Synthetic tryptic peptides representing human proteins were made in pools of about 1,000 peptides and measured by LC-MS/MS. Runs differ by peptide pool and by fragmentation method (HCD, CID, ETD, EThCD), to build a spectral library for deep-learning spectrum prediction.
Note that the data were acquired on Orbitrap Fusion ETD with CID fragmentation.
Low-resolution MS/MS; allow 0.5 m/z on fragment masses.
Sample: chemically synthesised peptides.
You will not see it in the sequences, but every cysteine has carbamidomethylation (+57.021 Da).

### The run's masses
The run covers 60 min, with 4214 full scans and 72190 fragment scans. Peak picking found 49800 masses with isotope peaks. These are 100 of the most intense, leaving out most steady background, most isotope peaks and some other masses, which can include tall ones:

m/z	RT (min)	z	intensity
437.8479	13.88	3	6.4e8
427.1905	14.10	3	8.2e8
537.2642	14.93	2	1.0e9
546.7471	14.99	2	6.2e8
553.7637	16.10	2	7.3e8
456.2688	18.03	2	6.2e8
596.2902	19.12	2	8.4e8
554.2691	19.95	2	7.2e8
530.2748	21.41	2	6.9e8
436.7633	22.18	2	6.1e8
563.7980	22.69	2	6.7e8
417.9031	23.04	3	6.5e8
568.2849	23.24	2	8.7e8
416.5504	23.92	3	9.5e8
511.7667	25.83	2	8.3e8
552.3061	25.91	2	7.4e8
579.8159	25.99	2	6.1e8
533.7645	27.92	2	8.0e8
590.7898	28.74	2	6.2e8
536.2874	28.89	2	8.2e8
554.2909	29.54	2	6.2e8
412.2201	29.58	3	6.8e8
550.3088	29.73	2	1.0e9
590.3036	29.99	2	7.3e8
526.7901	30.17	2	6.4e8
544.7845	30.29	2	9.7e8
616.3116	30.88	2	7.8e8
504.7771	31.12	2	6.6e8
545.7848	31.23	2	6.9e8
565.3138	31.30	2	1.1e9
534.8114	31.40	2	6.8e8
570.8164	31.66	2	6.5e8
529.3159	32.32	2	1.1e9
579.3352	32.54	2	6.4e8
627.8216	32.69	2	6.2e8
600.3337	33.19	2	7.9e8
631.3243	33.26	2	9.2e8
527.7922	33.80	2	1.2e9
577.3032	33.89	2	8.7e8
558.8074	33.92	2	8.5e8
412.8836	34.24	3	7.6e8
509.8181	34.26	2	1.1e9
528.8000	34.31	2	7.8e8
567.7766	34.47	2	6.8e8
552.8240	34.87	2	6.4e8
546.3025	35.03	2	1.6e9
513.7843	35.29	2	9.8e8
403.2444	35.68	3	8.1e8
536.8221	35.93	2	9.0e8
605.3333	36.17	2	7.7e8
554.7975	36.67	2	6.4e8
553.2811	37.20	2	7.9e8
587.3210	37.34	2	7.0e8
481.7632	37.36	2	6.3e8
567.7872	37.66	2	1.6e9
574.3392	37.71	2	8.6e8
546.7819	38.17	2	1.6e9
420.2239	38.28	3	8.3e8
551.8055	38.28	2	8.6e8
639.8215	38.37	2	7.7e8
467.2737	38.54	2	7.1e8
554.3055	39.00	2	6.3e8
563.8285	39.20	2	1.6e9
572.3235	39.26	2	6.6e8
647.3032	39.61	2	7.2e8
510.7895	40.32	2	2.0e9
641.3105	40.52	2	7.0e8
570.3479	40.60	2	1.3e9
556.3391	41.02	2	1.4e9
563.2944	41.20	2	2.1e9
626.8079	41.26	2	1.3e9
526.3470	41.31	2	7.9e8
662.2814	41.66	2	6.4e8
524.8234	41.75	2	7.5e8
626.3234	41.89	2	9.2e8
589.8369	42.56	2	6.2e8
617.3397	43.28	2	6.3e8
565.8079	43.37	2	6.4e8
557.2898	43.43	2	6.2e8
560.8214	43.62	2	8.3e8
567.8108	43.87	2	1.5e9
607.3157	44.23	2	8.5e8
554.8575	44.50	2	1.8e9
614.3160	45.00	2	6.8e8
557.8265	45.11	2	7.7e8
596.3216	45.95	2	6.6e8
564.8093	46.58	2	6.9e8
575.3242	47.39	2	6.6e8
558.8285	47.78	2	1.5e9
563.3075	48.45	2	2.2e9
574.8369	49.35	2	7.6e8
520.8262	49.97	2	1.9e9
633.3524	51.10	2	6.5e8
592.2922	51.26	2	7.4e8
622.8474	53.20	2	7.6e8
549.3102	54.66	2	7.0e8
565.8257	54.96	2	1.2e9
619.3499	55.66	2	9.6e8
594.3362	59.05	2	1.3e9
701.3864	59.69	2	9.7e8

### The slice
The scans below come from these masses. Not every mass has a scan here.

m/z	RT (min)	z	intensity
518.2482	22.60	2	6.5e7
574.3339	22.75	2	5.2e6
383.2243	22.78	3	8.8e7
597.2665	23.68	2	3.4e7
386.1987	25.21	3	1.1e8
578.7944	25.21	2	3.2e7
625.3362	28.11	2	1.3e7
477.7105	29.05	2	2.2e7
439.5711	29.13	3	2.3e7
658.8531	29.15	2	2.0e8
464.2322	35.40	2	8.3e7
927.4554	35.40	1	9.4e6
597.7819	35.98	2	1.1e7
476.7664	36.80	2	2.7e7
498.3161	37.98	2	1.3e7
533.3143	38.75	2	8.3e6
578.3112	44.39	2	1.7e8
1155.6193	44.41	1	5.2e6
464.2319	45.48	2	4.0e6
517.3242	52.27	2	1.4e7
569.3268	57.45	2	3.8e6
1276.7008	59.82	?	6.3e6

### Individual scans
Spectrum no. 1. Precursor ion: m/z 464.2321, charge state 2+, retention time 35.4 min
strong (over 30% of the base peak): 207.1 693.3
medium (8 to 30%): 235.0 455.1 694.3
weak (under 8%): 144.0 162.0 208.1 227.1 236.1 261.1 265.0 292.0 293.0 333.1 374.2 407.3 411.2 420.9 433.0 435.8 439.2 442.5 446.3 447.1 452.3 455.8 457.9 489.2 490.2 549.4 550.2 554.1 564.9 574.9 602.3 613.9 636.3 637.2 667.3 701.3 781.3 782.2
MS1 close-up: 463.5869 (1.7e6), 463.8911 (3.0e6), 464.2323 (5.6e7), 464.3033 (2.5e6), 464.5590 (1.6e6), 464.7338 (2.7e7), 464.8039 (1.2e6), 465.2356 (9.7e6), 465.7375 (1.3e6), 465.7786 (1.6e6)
Top hit: SFGFDINK [0.99]
Fragment assignments: 207.1 (a2) | 235.0 (b2) | 292.0 (b3) | 420.9 (y7^2) | 439.2 (b4) | 455.1 (prec-H2O^2) | 489.2 (y4) | 490.2 (y4 M+1) | 636.3 (y5) | 637.2 (y5 M+1) | 693.3 (y6) | 694.3 (y6 M+1)

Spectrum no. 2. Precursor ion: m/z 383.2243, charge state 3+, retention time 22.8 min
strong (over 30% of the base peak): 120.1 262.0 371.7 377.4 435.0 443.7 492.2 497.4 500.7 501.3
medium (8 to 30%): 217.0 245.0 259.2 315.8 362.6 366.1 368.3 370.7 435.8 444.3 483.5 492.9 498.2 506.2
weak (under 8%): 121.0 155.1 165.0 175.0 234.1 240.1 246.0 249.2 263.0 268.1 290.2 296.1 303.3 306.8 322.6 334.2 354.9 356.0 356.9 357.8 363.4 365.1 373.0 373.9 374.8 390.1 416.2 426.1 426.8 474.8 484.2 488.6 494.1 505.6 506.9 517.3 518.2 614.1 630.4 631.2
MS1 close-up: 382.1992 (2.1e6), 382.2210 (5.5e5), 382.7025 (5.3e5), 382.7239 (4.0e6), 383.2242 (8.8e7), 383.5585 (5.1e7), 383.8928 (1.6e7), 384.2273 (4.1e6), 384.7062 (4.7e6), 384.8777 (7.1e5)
Top hit: FNQQLTLKR [0.99]
Fragment assignments: 120.1 (immonium F) | 175.0 (y1) | 234.1 (a2) | 245.0 (b2-NH3) | 259.2 (y4^2) | 262.0 (b2) | 303.3 (y2) | 315.8 (y5^2) | 370.7 (y6-H2O^2) | 377.4 (prec-H2O^3) | 416.2 (y3) | 443.7 (y7^2) | 500.7 (y8^2) | 517.3 (y4) | 631.2 (b5)

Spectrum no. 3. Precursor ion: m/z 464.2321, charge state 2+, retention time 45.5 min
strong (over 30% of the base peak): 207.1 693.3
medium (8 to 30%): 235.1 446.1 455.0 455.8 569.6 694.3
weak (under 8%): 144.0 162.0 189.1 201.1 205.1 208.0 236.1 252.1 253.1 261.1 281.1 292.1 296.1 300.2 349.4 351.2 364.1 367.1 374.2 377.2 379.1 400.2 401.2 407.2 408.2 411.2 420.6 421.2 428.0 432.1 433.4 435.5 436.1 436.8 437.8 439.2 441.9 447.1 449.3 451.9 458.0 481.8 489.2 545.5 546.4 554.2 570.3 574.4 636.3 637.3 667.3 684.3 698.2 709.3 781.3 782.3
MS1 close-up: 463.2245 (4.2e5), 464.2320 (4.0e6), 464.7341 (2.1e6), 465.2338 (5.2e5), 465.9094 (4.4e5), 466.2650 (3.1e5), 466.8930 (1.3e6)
The same precursor as scan 1, but 10 min later. Shared peaks include scan 1's b2, b3, b4, y4, y5 and y6.
Top hit: SFGFDINK [0.99]
Fragment assignments: 207.1 (a2) | 235.1 (b2) | 261.1 (y2) | 292.1 (b3) | 374.2 (y3) | 411.2 (a4) | 439.2 (b4) | 455.0 (prec-H2O^2) | 489.2 (y4) | 554.2 (b5) | 636.3 (y5) | 637.3 (y5 M+1) | 667.3 (b6) | 693.3 (y6) | 694.3 (y6 M+1)

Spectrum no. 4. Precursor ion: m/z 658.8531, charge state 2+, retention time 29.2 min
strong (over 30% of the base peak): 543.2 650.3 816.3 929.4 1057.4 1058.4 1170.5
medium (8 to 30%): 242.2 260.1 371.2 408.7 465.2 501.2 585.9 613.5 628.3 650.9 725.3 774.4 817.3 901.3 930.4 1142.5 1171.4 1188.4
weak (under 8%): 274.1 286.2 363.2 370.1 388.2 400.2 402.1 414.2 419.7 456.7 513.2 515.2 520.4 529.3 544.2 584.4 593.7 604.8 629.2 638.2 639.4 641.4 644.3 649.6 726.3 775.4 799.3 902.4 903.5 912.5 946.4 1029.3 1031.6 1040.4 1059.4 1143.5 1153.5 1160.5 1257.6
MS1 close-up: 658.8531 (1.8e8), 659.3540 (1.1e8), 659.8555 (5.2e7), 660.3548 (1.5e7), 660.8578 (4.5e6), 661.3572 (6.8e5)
Top hit: REQELCLQLK [0.99]
Fragment assignments: 242.2 (y2-H2O or y4-H2O^2) | 260.1 (y2) | 286.2 (b2) | 370.1 (y3-H2O) | 371.2 (y3-NH3) | 388.2 (y3) | 408.7 (b6^2) | 414.2 (b3) | 465.2 (b7^2) | 501.2 (y4) | 515.2 (a4) | 543.2 (b4) | 544.2 (b4 M+1) | 585.9 (b9^2) | 628.3 (a5) | 638.2 (b5-H2O) | 639.4 (b5-NH3) | 644.3 (y5-NH3) | 650.3 (prec-H2O^2) | 774.4 (y6) | 775.4 (y6 M+1) | 799.3 (b6-NH3) | 816.3 (b6) | 817.3 (b6 M+1) | 901.3 (a7) | 929.4 (b7) | 930.4 (b7 M+1) | 1031.6 (y8) | 1040.4 (b8-NH3) | 1057.4 (b8) | 1058.4 (b8 M+1) | 1142.5 (y9-H2O) | 1153.5 (b9-NH3) | 1160.5 (y9) | 1170.5 (b9) | 1171.4 (b9 M+1)

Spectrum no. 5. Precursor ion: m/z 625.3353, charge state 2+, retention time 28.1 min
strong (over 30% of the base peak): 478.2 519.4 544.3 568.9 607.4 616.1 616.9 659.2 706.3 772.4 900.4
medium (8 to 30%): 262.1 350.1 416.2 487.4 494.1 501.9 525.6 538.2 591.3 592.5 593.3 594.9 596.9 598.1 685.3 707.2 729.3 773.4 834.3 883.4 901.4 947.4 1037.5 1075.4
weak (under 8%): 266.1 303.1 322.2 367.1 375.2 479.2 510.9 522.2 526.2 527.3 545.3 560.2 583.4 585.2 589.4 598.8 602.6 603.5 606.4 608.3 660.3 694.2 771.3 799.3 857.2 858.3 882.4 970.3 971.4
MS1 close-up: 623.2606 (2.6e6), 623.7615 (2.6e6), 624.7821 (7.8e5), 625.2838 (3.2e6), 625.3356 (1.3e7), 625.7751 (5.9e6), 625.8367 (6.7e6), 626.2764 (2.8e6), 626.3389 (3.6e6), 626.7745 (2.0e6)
Top hit: [+42.0106]-AVHQIDQLQR [0.85]; or another sequence or form [0.15]
Fragment assignments: 303.1 (y2) | 322.2 (a3) | 350.1 (b3) | 416.2 (y3) | 478.2 (b4) | 479.2 (b4 M+1) | 519.4 (y8^2) | 526.2 (y4-H2O) | 538.2 (b9^2) | 544.3 (y4) | 545.3 (y4 M+1) | 568.9 (y9^2) | 591.3 (b5) | 616.1 (prec-H2O^2) | 659.2 (y5) | 660.3 (y5 M+1) | 706.3 (b6) | 707.2 (b6 M+1) | 772.4 (y6) | 773.4 (y6 M+1) | 834.3 (b7) | 882.4 (y7-H2O) | 883.4 (y7-NH3) | 900.4 (y7) | 901.4 (y7 M+1) | 947.4 (b8) | 1037.5 (y8) | 1075.4 (b9)

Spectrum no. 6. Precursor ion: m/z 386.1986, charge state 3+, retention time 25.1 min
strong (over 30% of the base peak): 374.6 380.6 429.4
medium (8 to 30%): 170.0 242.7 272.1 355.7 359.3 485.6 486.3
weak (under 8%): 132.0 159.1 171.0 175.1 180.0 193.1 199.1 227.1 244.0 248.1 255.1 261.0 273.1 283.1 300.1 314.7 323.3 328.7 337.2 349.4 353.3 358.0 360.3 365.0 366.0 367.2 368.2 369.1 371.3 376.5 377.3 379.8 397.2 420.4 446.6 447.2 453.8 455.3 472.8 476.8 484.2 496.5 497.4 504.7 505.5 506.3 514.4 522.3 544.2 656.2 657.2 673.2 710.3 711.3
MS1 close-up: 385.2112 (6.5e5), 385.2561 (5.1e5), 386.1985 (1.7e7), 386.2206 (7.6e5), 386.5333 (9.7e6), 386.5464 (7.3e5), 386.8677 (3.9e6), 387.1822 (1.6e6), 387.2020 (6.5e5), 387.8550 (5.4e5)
Top hit: WLM[+15.9949]PEVHTK [0.99]
Fragment assignments: 242.7 (y4^2) | 248.1 (y2) | 272.1 (a2) | 300.1 (b2) | 355.7 (y6^2) | 380.6 (prec-H2O^3) | 429.4 (y7^2) | 447.2 (b3) | 455.3 (b7^2) | 484.2 (y4) | 485.6 (y8^2) | 544.2 (b4) | 673.2 (b5) | 710.3 (y6) | 711.3 (y6 M+1)

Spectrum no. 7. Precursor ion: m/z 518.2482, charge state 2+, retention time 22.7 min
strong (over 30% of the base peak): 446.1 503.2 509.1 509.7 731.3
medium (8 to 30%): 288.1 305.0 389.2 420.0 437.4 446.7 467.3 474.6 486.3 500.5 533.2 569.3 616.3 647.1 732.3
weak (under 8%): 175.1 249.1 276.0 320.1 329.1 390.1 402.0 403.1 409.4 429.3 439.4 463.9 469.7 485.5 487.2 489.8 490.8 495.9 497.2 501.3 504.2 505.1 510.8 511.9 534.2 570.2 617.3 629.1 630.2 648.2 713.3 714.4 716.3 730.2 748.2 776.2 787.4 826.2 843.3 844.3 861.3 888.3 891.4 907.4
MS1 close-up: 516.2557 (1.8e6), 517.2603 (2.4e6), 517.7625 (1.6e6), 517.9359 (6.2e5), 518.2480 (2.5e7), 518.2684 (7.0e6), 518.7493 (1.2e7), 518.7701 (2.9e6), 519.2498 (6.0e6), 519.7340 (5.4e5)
Top hit: GSCDLNTLR [0.99]
Fragment assignments: 175.1 (y1) | 288.1 (y2) | 305.0 (b3) | 389.2 (y3) | 390.1 (y3 M+1) | 402.0 (b4-H2O) | 403.1 (b4-H2O M+1) | 420.0 (b4) | 437.4 (y7-H2O^2) | 446.1 (y7^2) | 486.3 (y4-NH3) | 503.2 (y4) | 504.2 (y4 M+1) | 509.1 (prec-H2O^2) | 533.2 (b5) | 534.2 (b5 M+1) | 616.3 (y5) | 617.3 (y5 M+1) | 629.1 (b6-H2O) | 630.2 (b6-NH3) | 647.1 (b6) | 648.2 (b6 M+1) | 713.3 (y6-H2O) | 730.2 (b7-H2O) | 731.3 (y6) | 732.3 (y6 M+1) | 748.2 (b7) | 843.3 (b8-H2O) | 861.3 (b8) | 891.4 (y7)

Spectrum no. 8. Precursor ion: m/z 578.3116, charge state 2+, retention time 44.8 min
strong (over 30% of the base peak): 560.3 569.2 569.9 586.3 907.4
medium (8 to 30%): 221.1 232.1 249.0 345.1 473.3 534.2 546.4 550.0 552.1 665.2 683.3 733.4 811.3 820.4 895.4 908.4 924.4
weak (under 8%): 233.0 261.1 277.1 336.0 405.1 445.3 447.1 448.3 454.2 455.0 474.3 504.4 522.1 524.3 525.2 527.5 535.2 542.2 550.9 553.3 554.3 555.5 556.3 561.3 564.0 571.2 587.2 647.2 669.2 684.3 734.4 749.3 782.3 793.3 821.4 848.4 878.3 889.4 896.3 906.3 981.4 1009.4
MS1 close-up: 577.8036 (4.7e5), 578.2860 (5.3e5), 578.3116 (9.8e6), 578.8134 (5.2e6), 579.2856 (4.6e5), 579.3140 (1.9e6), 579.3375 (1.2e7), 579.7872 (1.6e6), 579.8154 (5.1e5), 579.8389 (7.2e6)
Top hit: TFSSFLQIGR [0.99]
Fragment assignments: 221.1 (a2) | 232.1 (y2) | 249.0 (b2) | 336.0 (b3) | 345.1 (y3) | 405.1 (b4-H2O) | 454.2 (y8^2) | 473.3 (y4) | 474.3 (y4 M+1) | 552.1 (b5-H2O) | 553.3 (b5-H2O M+1) | 569.2 (prec-H2O^2) | 586.3 (y5) | 587.2 (y5 M+1) | 665.2 (b6-H2O) | 683.3 (b6) | 684.3 (b6 M+1) | 733.4 (y6) | 734.4 (y6 M+1) | 793.3 (b7-H2O) | 811.3 (b7) | 820.4 (y7) | 821.4 (y7 M+1) | 889.4 (y8-H2O) | 906.3 (b8-H2O) | 907.4 (y8) | 908.4 (y8 M+1) | 924.4 (b8) | 981.4 (b9)

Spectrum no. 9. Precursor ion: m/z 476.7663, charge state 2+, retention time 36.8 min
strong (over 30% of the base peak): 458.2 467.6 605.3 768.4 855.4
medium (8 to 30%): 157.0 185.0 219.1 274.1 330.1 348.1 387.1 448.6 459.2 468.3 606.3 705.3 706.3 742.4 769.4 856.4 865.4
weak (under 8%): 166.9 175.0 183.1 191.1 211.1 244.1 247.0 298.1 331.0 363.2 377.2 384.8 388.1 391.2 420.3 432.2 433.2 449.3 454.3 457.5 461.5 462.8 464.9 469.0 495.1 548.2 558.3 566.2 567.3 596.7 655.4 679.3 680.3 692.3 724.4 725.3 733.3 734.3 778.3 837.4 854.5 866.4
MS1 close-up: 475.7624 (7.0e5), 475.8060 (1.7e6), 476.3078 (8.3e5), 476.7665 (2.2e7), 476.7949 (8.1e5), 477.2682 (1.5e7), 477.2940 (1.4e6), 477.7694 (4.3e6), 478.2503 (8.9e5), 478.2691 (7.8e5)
Top hit: PSYFAIVR [0.99]
Fragment assignments: 157.0 (a2 or y1-H2O) | 166.9 (b2-H2O) | 175.0 (y1) | 185.0 (b2) | 274.1 (y2) | 330.1 (b3-H2O) | 348.1 (b3) | 387.1 (y3) | 388.1 (y3 M+1) | 458.2 (y4) | 459.2 (y4 M+1) | 467.6 (prec-H2O^2) | 495.1 (b4) | 548.2 (b5-H2O) | 566.2 (b5) | 605.3 (y5) | 606.3 (y5 M+1) | 679.3 (b6) | 768.4 (y6) | 769.4 (y6 M+1) | 778.3 (b7) | 837.4 (y7-H2O) | 855.4 (y7) | 856.4 (y7 M+1)

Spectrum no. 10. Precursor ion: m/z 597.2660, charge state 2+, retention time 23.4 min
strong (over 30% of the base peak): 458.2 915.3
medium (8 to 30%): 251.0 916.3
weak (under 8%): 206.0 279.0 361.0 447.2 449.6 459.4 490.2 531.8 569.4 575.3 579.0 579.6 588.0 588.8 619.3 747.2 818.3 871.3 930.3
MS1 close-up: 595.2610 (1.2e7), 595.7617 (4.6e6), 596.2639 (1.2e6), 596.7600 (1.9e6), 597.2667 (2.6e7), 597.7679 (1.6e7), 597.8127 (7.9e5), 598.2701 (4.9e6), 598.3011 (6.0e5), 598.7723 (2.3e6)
Top hit: MFPAQEEADR [0.99]
Fragment assignments: 251.0 (a2) | 279.0 (b2) | 447.2 (b4) | 458.2 (y8^2) | 490.2 (y4) | 531.8 (y9^2) | 575.3 (b5) | 619.3 (y5) | 747.2 (y6) | 915.3 (y8) | 916.3 (y8 M+1)

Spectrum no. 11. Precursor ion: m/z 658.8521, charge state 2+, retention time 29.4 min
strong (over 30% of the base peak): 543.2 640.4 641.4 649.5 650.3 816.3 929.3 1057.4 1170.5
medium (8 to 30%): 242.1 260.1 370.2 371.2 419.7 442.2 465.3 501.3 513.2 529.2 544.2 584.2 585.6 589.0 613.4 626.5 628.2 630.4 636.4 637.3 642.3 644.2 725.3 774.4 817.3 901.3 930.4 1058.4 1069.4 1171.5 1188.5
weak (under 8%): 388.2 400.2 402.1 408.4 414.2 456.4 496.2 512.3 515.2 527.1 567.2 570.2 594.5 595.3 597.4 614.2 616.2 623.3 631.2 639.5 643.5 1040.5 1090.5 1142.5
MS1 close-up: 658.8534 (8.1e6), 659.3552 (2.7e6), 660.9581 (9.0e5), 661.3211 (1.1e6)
The same precursor as scan 4 and at about the same time. Recurring here: that scan's b7, b7^2, b8, b9, y2, y3, y4 and y6.
Top hit: REQELCLQLK [0.99]
Fragment assignments: 242.1 (y2-H2O) | 260.1 (y2) | 370.2 (y3-H2O) | 371.2 (y3-NH3) | 388.2 (y3) | 414.2 (b3) | 465.3 (b7^2) | 501.3 (y4) | 515.2 (a4) | 529.2 (b8^2) | 543.2 (b4) | 544.2 (b4 M+1) | 628.2 (a5) | 644.2 (y5-NH3) | 650.3 (prec-H2O^2) | 774.4 (y6) | 816.3 (b6) | 817.3 (b6 M+1) | 901.3 (a7) | 929.3 (b7) | 930.4 (b7 M+1) | 1040.5 (b8-NH3) | 1057.4 (b8) | 1058.4 (b8 M+1) | 1170.5 (b9) | 1171.5 (b9 M+1)

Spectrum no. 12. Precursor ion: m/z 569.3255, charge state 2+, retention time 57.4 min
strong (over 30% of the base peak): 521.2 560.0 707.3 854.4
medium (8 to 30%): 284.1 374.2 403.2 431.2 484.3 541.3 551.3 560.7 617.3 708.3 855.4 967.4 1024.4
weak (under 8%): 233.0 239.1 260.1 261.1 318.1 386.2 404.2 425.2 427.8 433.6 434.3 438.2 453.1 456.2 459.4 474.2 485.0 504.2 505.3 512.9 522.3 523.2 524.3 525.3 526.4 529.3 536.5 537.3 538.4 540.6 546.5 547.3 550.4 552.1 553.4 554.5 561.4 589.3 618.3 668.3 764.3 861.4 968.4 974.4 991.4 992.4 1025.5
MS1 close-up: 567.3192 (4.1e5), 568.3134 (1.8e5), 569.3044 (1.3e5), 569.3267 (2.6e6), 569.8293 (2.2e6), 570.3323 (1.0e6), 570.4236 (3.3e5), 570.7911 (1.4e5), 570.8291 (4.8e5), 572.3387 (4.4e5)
Top hit: LGIFWFNIK [0.99]
Fragment assignments: 260.1 (y2) | 261.1 (y4^2) | 284.1 (b3) | 374.2 (y3) | 403.2 (a4) | 431.2 (b4) | 484.3 (y7^2) | 504.2 (y4-NH3) | 521.2 (y4) | 522.3 (y4 M+1) | 560.0 (prec-H2O^2) | 589.3 (a5) | 617.3 (b5) | 618.3 (b5 M+1) | 707.3 (y5) | 708.3 (y5 M+1) | 764.3 (b6) | 854.4 (y6) | 855.4 (y6 M+1) | 861.4 (b7-NH3) | 967.4 (y7) | 968.4 (y7 M+1) | 974.4 (b8-NH3) | 991.4 (b8) | 992.4 (b8 M+1) | 1024.4 (y8) | 1025.5 (y8 M+1)

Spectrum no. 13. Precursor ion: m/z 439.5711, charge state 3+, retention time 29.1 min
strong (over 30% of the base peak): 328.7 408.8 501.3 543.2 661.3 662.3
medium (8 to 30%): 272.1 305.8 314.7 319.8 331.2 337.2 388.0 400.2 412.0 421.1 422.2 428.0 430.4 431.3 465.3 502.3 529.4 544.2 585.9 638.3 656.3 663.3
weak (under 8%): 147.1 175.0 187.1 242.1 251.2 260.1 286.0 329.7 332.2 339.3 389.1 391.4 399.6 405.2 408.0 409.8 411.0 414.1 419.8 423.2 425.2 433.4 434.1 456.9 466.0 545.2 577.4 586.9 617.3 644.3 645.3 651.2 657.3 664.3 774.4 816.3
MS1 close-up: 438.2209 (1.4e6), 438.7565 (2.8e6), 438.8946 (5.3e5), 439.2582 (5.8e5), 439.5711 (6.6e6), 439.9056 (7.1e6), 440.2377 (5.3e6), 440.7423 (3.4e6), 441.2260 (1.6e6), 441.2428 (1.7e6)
The same neutral mass as scan 4, in a different charge state and at about the same time. The peaks in common include that scan's b4, b6, b6^2, b7^2, b9^2, y2, y4 and y6.
Top hit: REQELCLQLK [0.99]
Fragment assignments: 147.1 (y1) | 251.2 (y4^2) | 260.1 (y2) | 272.1 (b4^2) | 286.0 (b2) | 319.8 (b5-H2O^2) | 328.7 (b5^2) | 331.2 (y5^2) | 388.0 (y6^2) | 408.8 (b6^2) | 414.1 (b3) | 465.3 (b7^2) | 501.3 (y4) | 502.3 (y4 M+1) | 529.4 (b8^2) | 543.2 (b4) | 544.2 (b4 M+1) | 585.9 (b9^2) | 638.3 (b5-H2O) | 644.3 (y5-NH3) | 656.3 (b5) | 657.3 (b5 M+1) | 661.3 (y5) | 662.3 (y5 M+1) | 774.4 (y6) | 816.3 (b6)

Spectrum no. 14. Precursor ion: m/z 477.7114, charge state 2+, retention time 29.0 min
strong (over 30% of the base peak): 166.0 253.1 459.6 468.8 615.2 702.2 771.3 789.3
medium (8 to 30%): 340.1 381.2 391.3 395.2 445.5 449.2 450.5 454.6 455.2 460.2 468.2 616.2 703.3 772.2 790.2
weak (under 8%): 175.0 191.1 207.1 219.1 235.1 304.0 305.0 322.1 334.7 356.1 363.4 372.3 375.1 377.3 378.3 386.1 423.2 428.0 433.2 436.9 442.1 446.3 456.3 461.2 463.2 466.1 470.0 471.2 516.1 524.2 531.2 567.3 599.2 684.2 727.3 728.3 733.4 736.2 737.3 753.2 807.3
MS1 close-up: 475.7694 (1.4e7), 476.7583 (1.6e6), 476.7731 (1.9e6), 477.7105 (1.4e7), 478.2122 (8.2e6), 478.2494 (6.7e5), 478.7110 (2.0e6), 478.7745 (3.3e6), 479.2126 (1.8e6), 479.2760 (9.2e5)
Top hit: AFHCVSSF [0.99]
Fragment assignments: 166.0 (y1) | 191.1 (a2) | 219.1 (b2) | 235.1 (y2-H2O) | 253.1 (y2) | 322.1 (y3-H2O) | 340.1 (y3) | 356.1 (b3) | 395.2 (b7^2) | 468.8 (prec-H2O^2) | 516.1 (b4) | 599.2 (y5) | 615.2 (b5) | 616.2 (b5 M+1) | 684.2 (b6-H2O) | 702.2 (b6) | 703.3 (b6 M+1) | 736.2 (y6) | 771.3 (b7-H2O) | 772.2 (b7-H2O M+1) | 789.3 (b7) | 790.2 (b7 M+1)

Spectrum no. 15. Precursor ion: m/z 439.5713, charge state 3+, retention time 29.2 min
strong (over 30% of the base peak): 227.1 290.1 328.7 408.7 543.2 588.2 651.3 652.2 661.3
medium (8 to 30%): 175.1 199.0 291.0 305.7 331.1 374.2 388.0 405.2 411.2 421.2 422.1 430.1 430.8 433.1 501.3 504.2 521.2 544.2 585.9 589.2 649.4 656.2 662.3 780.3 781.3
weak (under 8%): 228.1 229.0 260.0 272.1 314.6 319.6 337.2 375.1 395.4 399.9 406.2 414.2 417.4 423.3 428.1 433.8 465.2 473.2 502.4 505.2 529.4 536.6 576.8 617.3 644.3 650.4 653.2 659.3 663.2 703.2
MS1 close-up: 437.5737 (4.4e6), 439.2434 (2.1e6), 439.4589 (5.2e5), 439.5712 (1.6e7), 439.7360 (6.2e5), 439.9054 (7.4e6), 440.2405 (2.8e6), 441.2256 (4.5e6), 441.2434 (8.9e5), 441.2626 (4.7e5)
The same neutral mass as scan 4, in a different charge state and at about the same time. Recurring here: that scan's b3, b4, b6^2, b7^2, b9^2, y2 and y4.
Top hit: REQELCLQLK [0.99]
Fragment assignments: 260.0 (y2) | 328.7 (b5^2) | 331.1 (y5^2) | 388.0 (y6^2 or y3) | 408.7 (b6^2) | 414.2 (b3) | 465.2 (b7^2) | 501.3 (y4) | 502.4 (y4 M+1) | 529.4 (b8^2) | 543.2 (b4) | 544.2 (b4 M+1) | 585.9 (b9^2) | 656.2 (b5) | 661.3 (y5) | 662.3 (y5 M+1)

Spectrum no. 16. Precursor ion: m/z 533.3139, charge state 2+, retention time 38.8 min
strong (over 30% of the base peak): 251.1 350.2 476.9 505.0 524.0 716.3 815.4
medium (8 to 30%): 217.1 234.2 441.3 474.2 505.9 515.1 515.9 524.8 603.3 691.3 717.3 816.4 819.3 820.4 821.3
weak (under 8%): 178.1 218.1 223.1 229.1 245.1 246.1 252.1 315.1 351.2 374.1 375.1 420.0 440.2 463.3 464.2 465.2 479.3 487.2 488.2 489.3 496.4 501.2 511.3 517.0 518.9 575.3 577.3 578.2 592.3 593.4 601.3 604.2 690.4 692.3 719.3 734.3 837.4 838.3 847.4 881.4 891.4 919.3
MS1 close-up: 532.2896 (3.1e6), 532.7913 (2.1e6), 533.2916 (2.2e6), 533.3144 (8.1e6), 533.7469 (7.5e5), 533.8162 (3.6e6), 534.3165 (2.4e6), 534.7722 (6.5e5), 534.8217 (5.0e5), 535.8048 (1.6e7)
Top hit: LHVIEWLR [0.99]
Fragment assignments: 223.1 (a2) | 251.1 (b2) | 350.2 (b3) | 351.2 (b3 M+1) | 463.3 (b4) | 474.2 (y3) | 476.9 (y7^2) | 524.0 (prec-H2O^2) | 592.3 (b5) | 603.3 (y4) | 604.2 (y4 M+1) | 716.3 (y5) | 717.3 (y5 M+1) | 815.4 (y6) | 816.4 (y6 M+1) | 891.4 (b7)

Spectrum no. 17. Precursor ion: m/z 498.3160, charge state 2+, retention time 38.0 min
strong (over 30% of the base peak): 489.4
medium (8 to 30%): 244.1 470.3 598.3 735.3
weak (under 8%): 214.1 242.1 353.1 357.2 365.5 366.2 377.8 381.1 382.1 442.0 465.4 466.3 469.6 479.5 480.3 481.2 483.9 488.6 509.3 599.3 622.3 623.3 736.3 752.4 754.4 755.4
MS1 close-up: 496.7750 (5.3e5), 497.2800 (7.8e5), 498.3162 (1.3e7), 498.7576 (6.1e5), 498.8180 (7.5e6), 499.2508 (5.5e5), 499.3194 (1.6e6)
Top hit: QLGVQLLPK [0.99]
Fragment assignments: 244.1 (y2) | 357.2 (y3) | 381.1 (b4-NH3) | 382.1 (b4-NH3 M+1) | 470.3 (y4) | 489.4 (prec-H2O^2) | 598.3 (y5) | 599.3 (y5 M+1) | 622.3 (b6-NH3) | 623.3 (b6-NH3 M+1) | 735.3 (b7-NH3) | 736.3 (b7-NH3 M+1) | 754.4 (y7) | 755.4 (y7 M+1)

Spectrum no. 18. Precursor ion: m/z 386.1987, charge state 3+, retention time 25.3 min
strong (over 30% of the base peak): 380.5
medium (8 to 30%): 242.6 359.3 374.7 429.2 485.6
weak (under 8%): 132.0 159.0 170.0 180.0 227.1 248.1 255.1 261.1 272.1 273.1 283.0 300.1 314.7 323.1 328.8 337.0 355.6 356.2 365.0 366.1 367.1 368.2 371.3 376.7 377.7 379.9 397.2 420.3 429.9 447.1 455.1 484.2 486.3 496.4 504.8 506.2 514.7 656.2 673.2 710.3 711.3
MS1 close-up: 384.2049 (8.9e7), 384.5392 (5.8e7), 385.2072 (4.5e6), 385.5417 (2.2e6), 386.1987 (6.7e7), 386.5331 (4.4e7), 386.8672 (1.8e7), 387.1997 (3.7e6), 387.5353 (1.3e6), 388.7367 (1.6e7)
Same precursor as scan 6 and at about the same time. Recurring here: that scan's b2, b3, y4, y4^2, y6, y6^2 and y8^2.
Top hit: WLM[+15.9949]PEVHTK [0.99]
Fragment assignments: 242.6 (y4^2) | 272.1 (a2) | 300.1 (b2) | 355.6 (y6^2) | 380.5 (prec-H2O^3) | 420.3 (y7-H2O^2) | 429.2 (y7^2 or b3-H2O) | 447.1 (b3) | 484.2 (y4) | 485.6 (y8^2) | 710.3 (y6) | 711.3 (y6 M+1)

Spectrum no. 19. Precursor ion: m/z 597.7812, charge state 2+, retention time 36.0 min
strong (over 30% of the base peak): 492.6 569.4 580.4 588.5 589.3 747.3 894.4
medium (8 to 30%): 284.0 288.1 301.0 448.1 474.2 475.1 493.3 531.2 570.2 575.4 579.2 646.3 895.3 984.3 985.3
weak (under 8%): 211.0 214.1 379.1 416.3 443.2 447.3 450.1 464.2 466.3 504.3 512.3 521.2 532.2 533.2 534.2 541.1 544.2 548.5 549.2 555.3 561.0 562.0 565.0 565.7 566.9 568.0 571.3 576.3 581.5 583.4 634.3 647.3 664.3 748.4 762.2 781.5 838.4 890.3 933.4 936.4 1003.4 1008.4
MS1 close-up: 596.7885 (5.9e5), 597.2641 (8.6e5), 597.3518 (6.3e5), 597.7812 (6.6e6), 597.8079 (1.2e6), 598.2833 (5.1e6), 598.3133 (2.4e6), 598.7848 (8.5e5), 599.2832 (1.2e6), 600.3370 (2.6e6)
Top hit: WNFTDDQIR [0.99]
Fragment assignments: 284.0 (b2-NH3) | 288.1 (y2) | 301.0 (b2) | 416.3 (y3) | 448.1 (b3) | 521.2 (a4) | 531.2 (y4) | 549.2 (b4) | 588.5 (prec-H2O^2) | 646.3 (y5) | 664.3 (b5) | 747.3 (y6) | 748.4 (y6 M+1) | 762.2 (b6-NH3) | 890.3 (b7-NH3) | 894.4 (y7) | 895.3 (y7 M+1) | 1003.4 (b8-NH3) | 1008.4 (y8)

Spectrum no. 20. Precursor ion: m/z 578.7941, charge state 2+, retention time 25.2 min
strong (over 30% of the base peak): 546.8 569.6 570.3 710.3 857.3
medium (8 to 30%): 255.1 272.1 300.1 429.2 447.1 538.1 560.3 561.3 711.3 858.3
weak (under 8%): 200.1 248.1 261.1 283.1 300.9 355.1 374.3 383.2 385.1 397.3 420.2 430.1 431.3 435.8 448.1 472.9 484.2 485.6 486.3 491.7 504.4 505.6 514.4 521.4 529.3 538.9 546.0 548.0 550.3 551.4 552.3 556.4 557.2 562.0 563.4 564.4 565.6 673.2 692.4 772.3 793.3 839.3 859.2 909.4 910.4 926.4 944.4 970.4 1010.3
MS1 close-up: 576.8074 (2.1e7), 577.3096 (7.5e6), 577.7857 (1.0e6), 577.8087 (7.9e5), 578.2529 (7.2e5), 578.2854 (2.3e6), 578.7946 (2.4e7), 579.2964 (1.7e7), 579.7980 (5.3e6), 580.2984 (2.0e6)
Same neutral mass as scan 6, in a different charge state and at about the same time. The peaks in common include that scan's b2, b3, b5, y2, y4 and y6.
Top hit: WLM[+15.9949]PEVHTK [0.99]
Fragment assignments: 248.1 (y2) | 272.1 (a2) | 300.1 (b2) | 385.1 (y3) | 429.2 (y7^2 or b3-H2O) | 447.1 (b3) | 448.1 (b3 M+1) | 484.2 (y4) | 569.6 (prec-H2O^2) | 673.2 (b5) | 692.4 (y6-H2O) | 710.3 (y6) | 711.3 (y6 M+1) | 772.3 (b6) | 839.3 (y7-H2O) | 857.3 (y7) | 858.3 (y7 M+1) | 909.4 (b7) | 910.4 (b7 M+1) | 970.4 (y8) | 1010.3 (b8)

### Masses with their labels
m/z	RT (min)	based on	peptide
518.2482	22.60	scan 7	GSCDLNTLR
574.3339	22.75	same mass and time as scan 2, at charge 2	FNQQLTLKR
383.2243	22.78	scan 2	FNQQLTLKR
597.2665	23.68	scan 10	MFPAQEEADR
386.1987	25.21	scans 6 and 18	WLM[+15.9949]PEVHTK
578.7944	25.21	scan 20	WLM[+15.9949]PEVHTK
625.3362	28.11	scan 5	[+42.0106]-AVHQIDQLQR
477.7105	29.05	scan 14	AFHCVSSF
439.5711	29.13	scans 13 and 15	REQELCLQLK
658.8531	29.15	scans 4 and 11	REQELCLQLK
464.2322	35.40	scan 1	SFGFDINK
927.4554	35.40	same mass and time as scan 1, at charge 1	SFGFDINK
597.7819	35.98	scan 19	WNFTDDQIR
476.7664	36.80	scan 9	PSYFAIVR
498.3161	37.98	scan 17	QLGVQLLPK
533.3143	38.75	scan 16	LHVIEWLR
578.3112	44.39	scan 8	TFSSFLQIGR
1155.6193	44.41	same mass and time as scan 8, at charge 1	TFSSFLQIGR
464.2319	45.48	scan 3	SFGFDINK
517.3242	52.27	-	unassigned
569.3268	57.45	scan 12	LGIFWFNIK
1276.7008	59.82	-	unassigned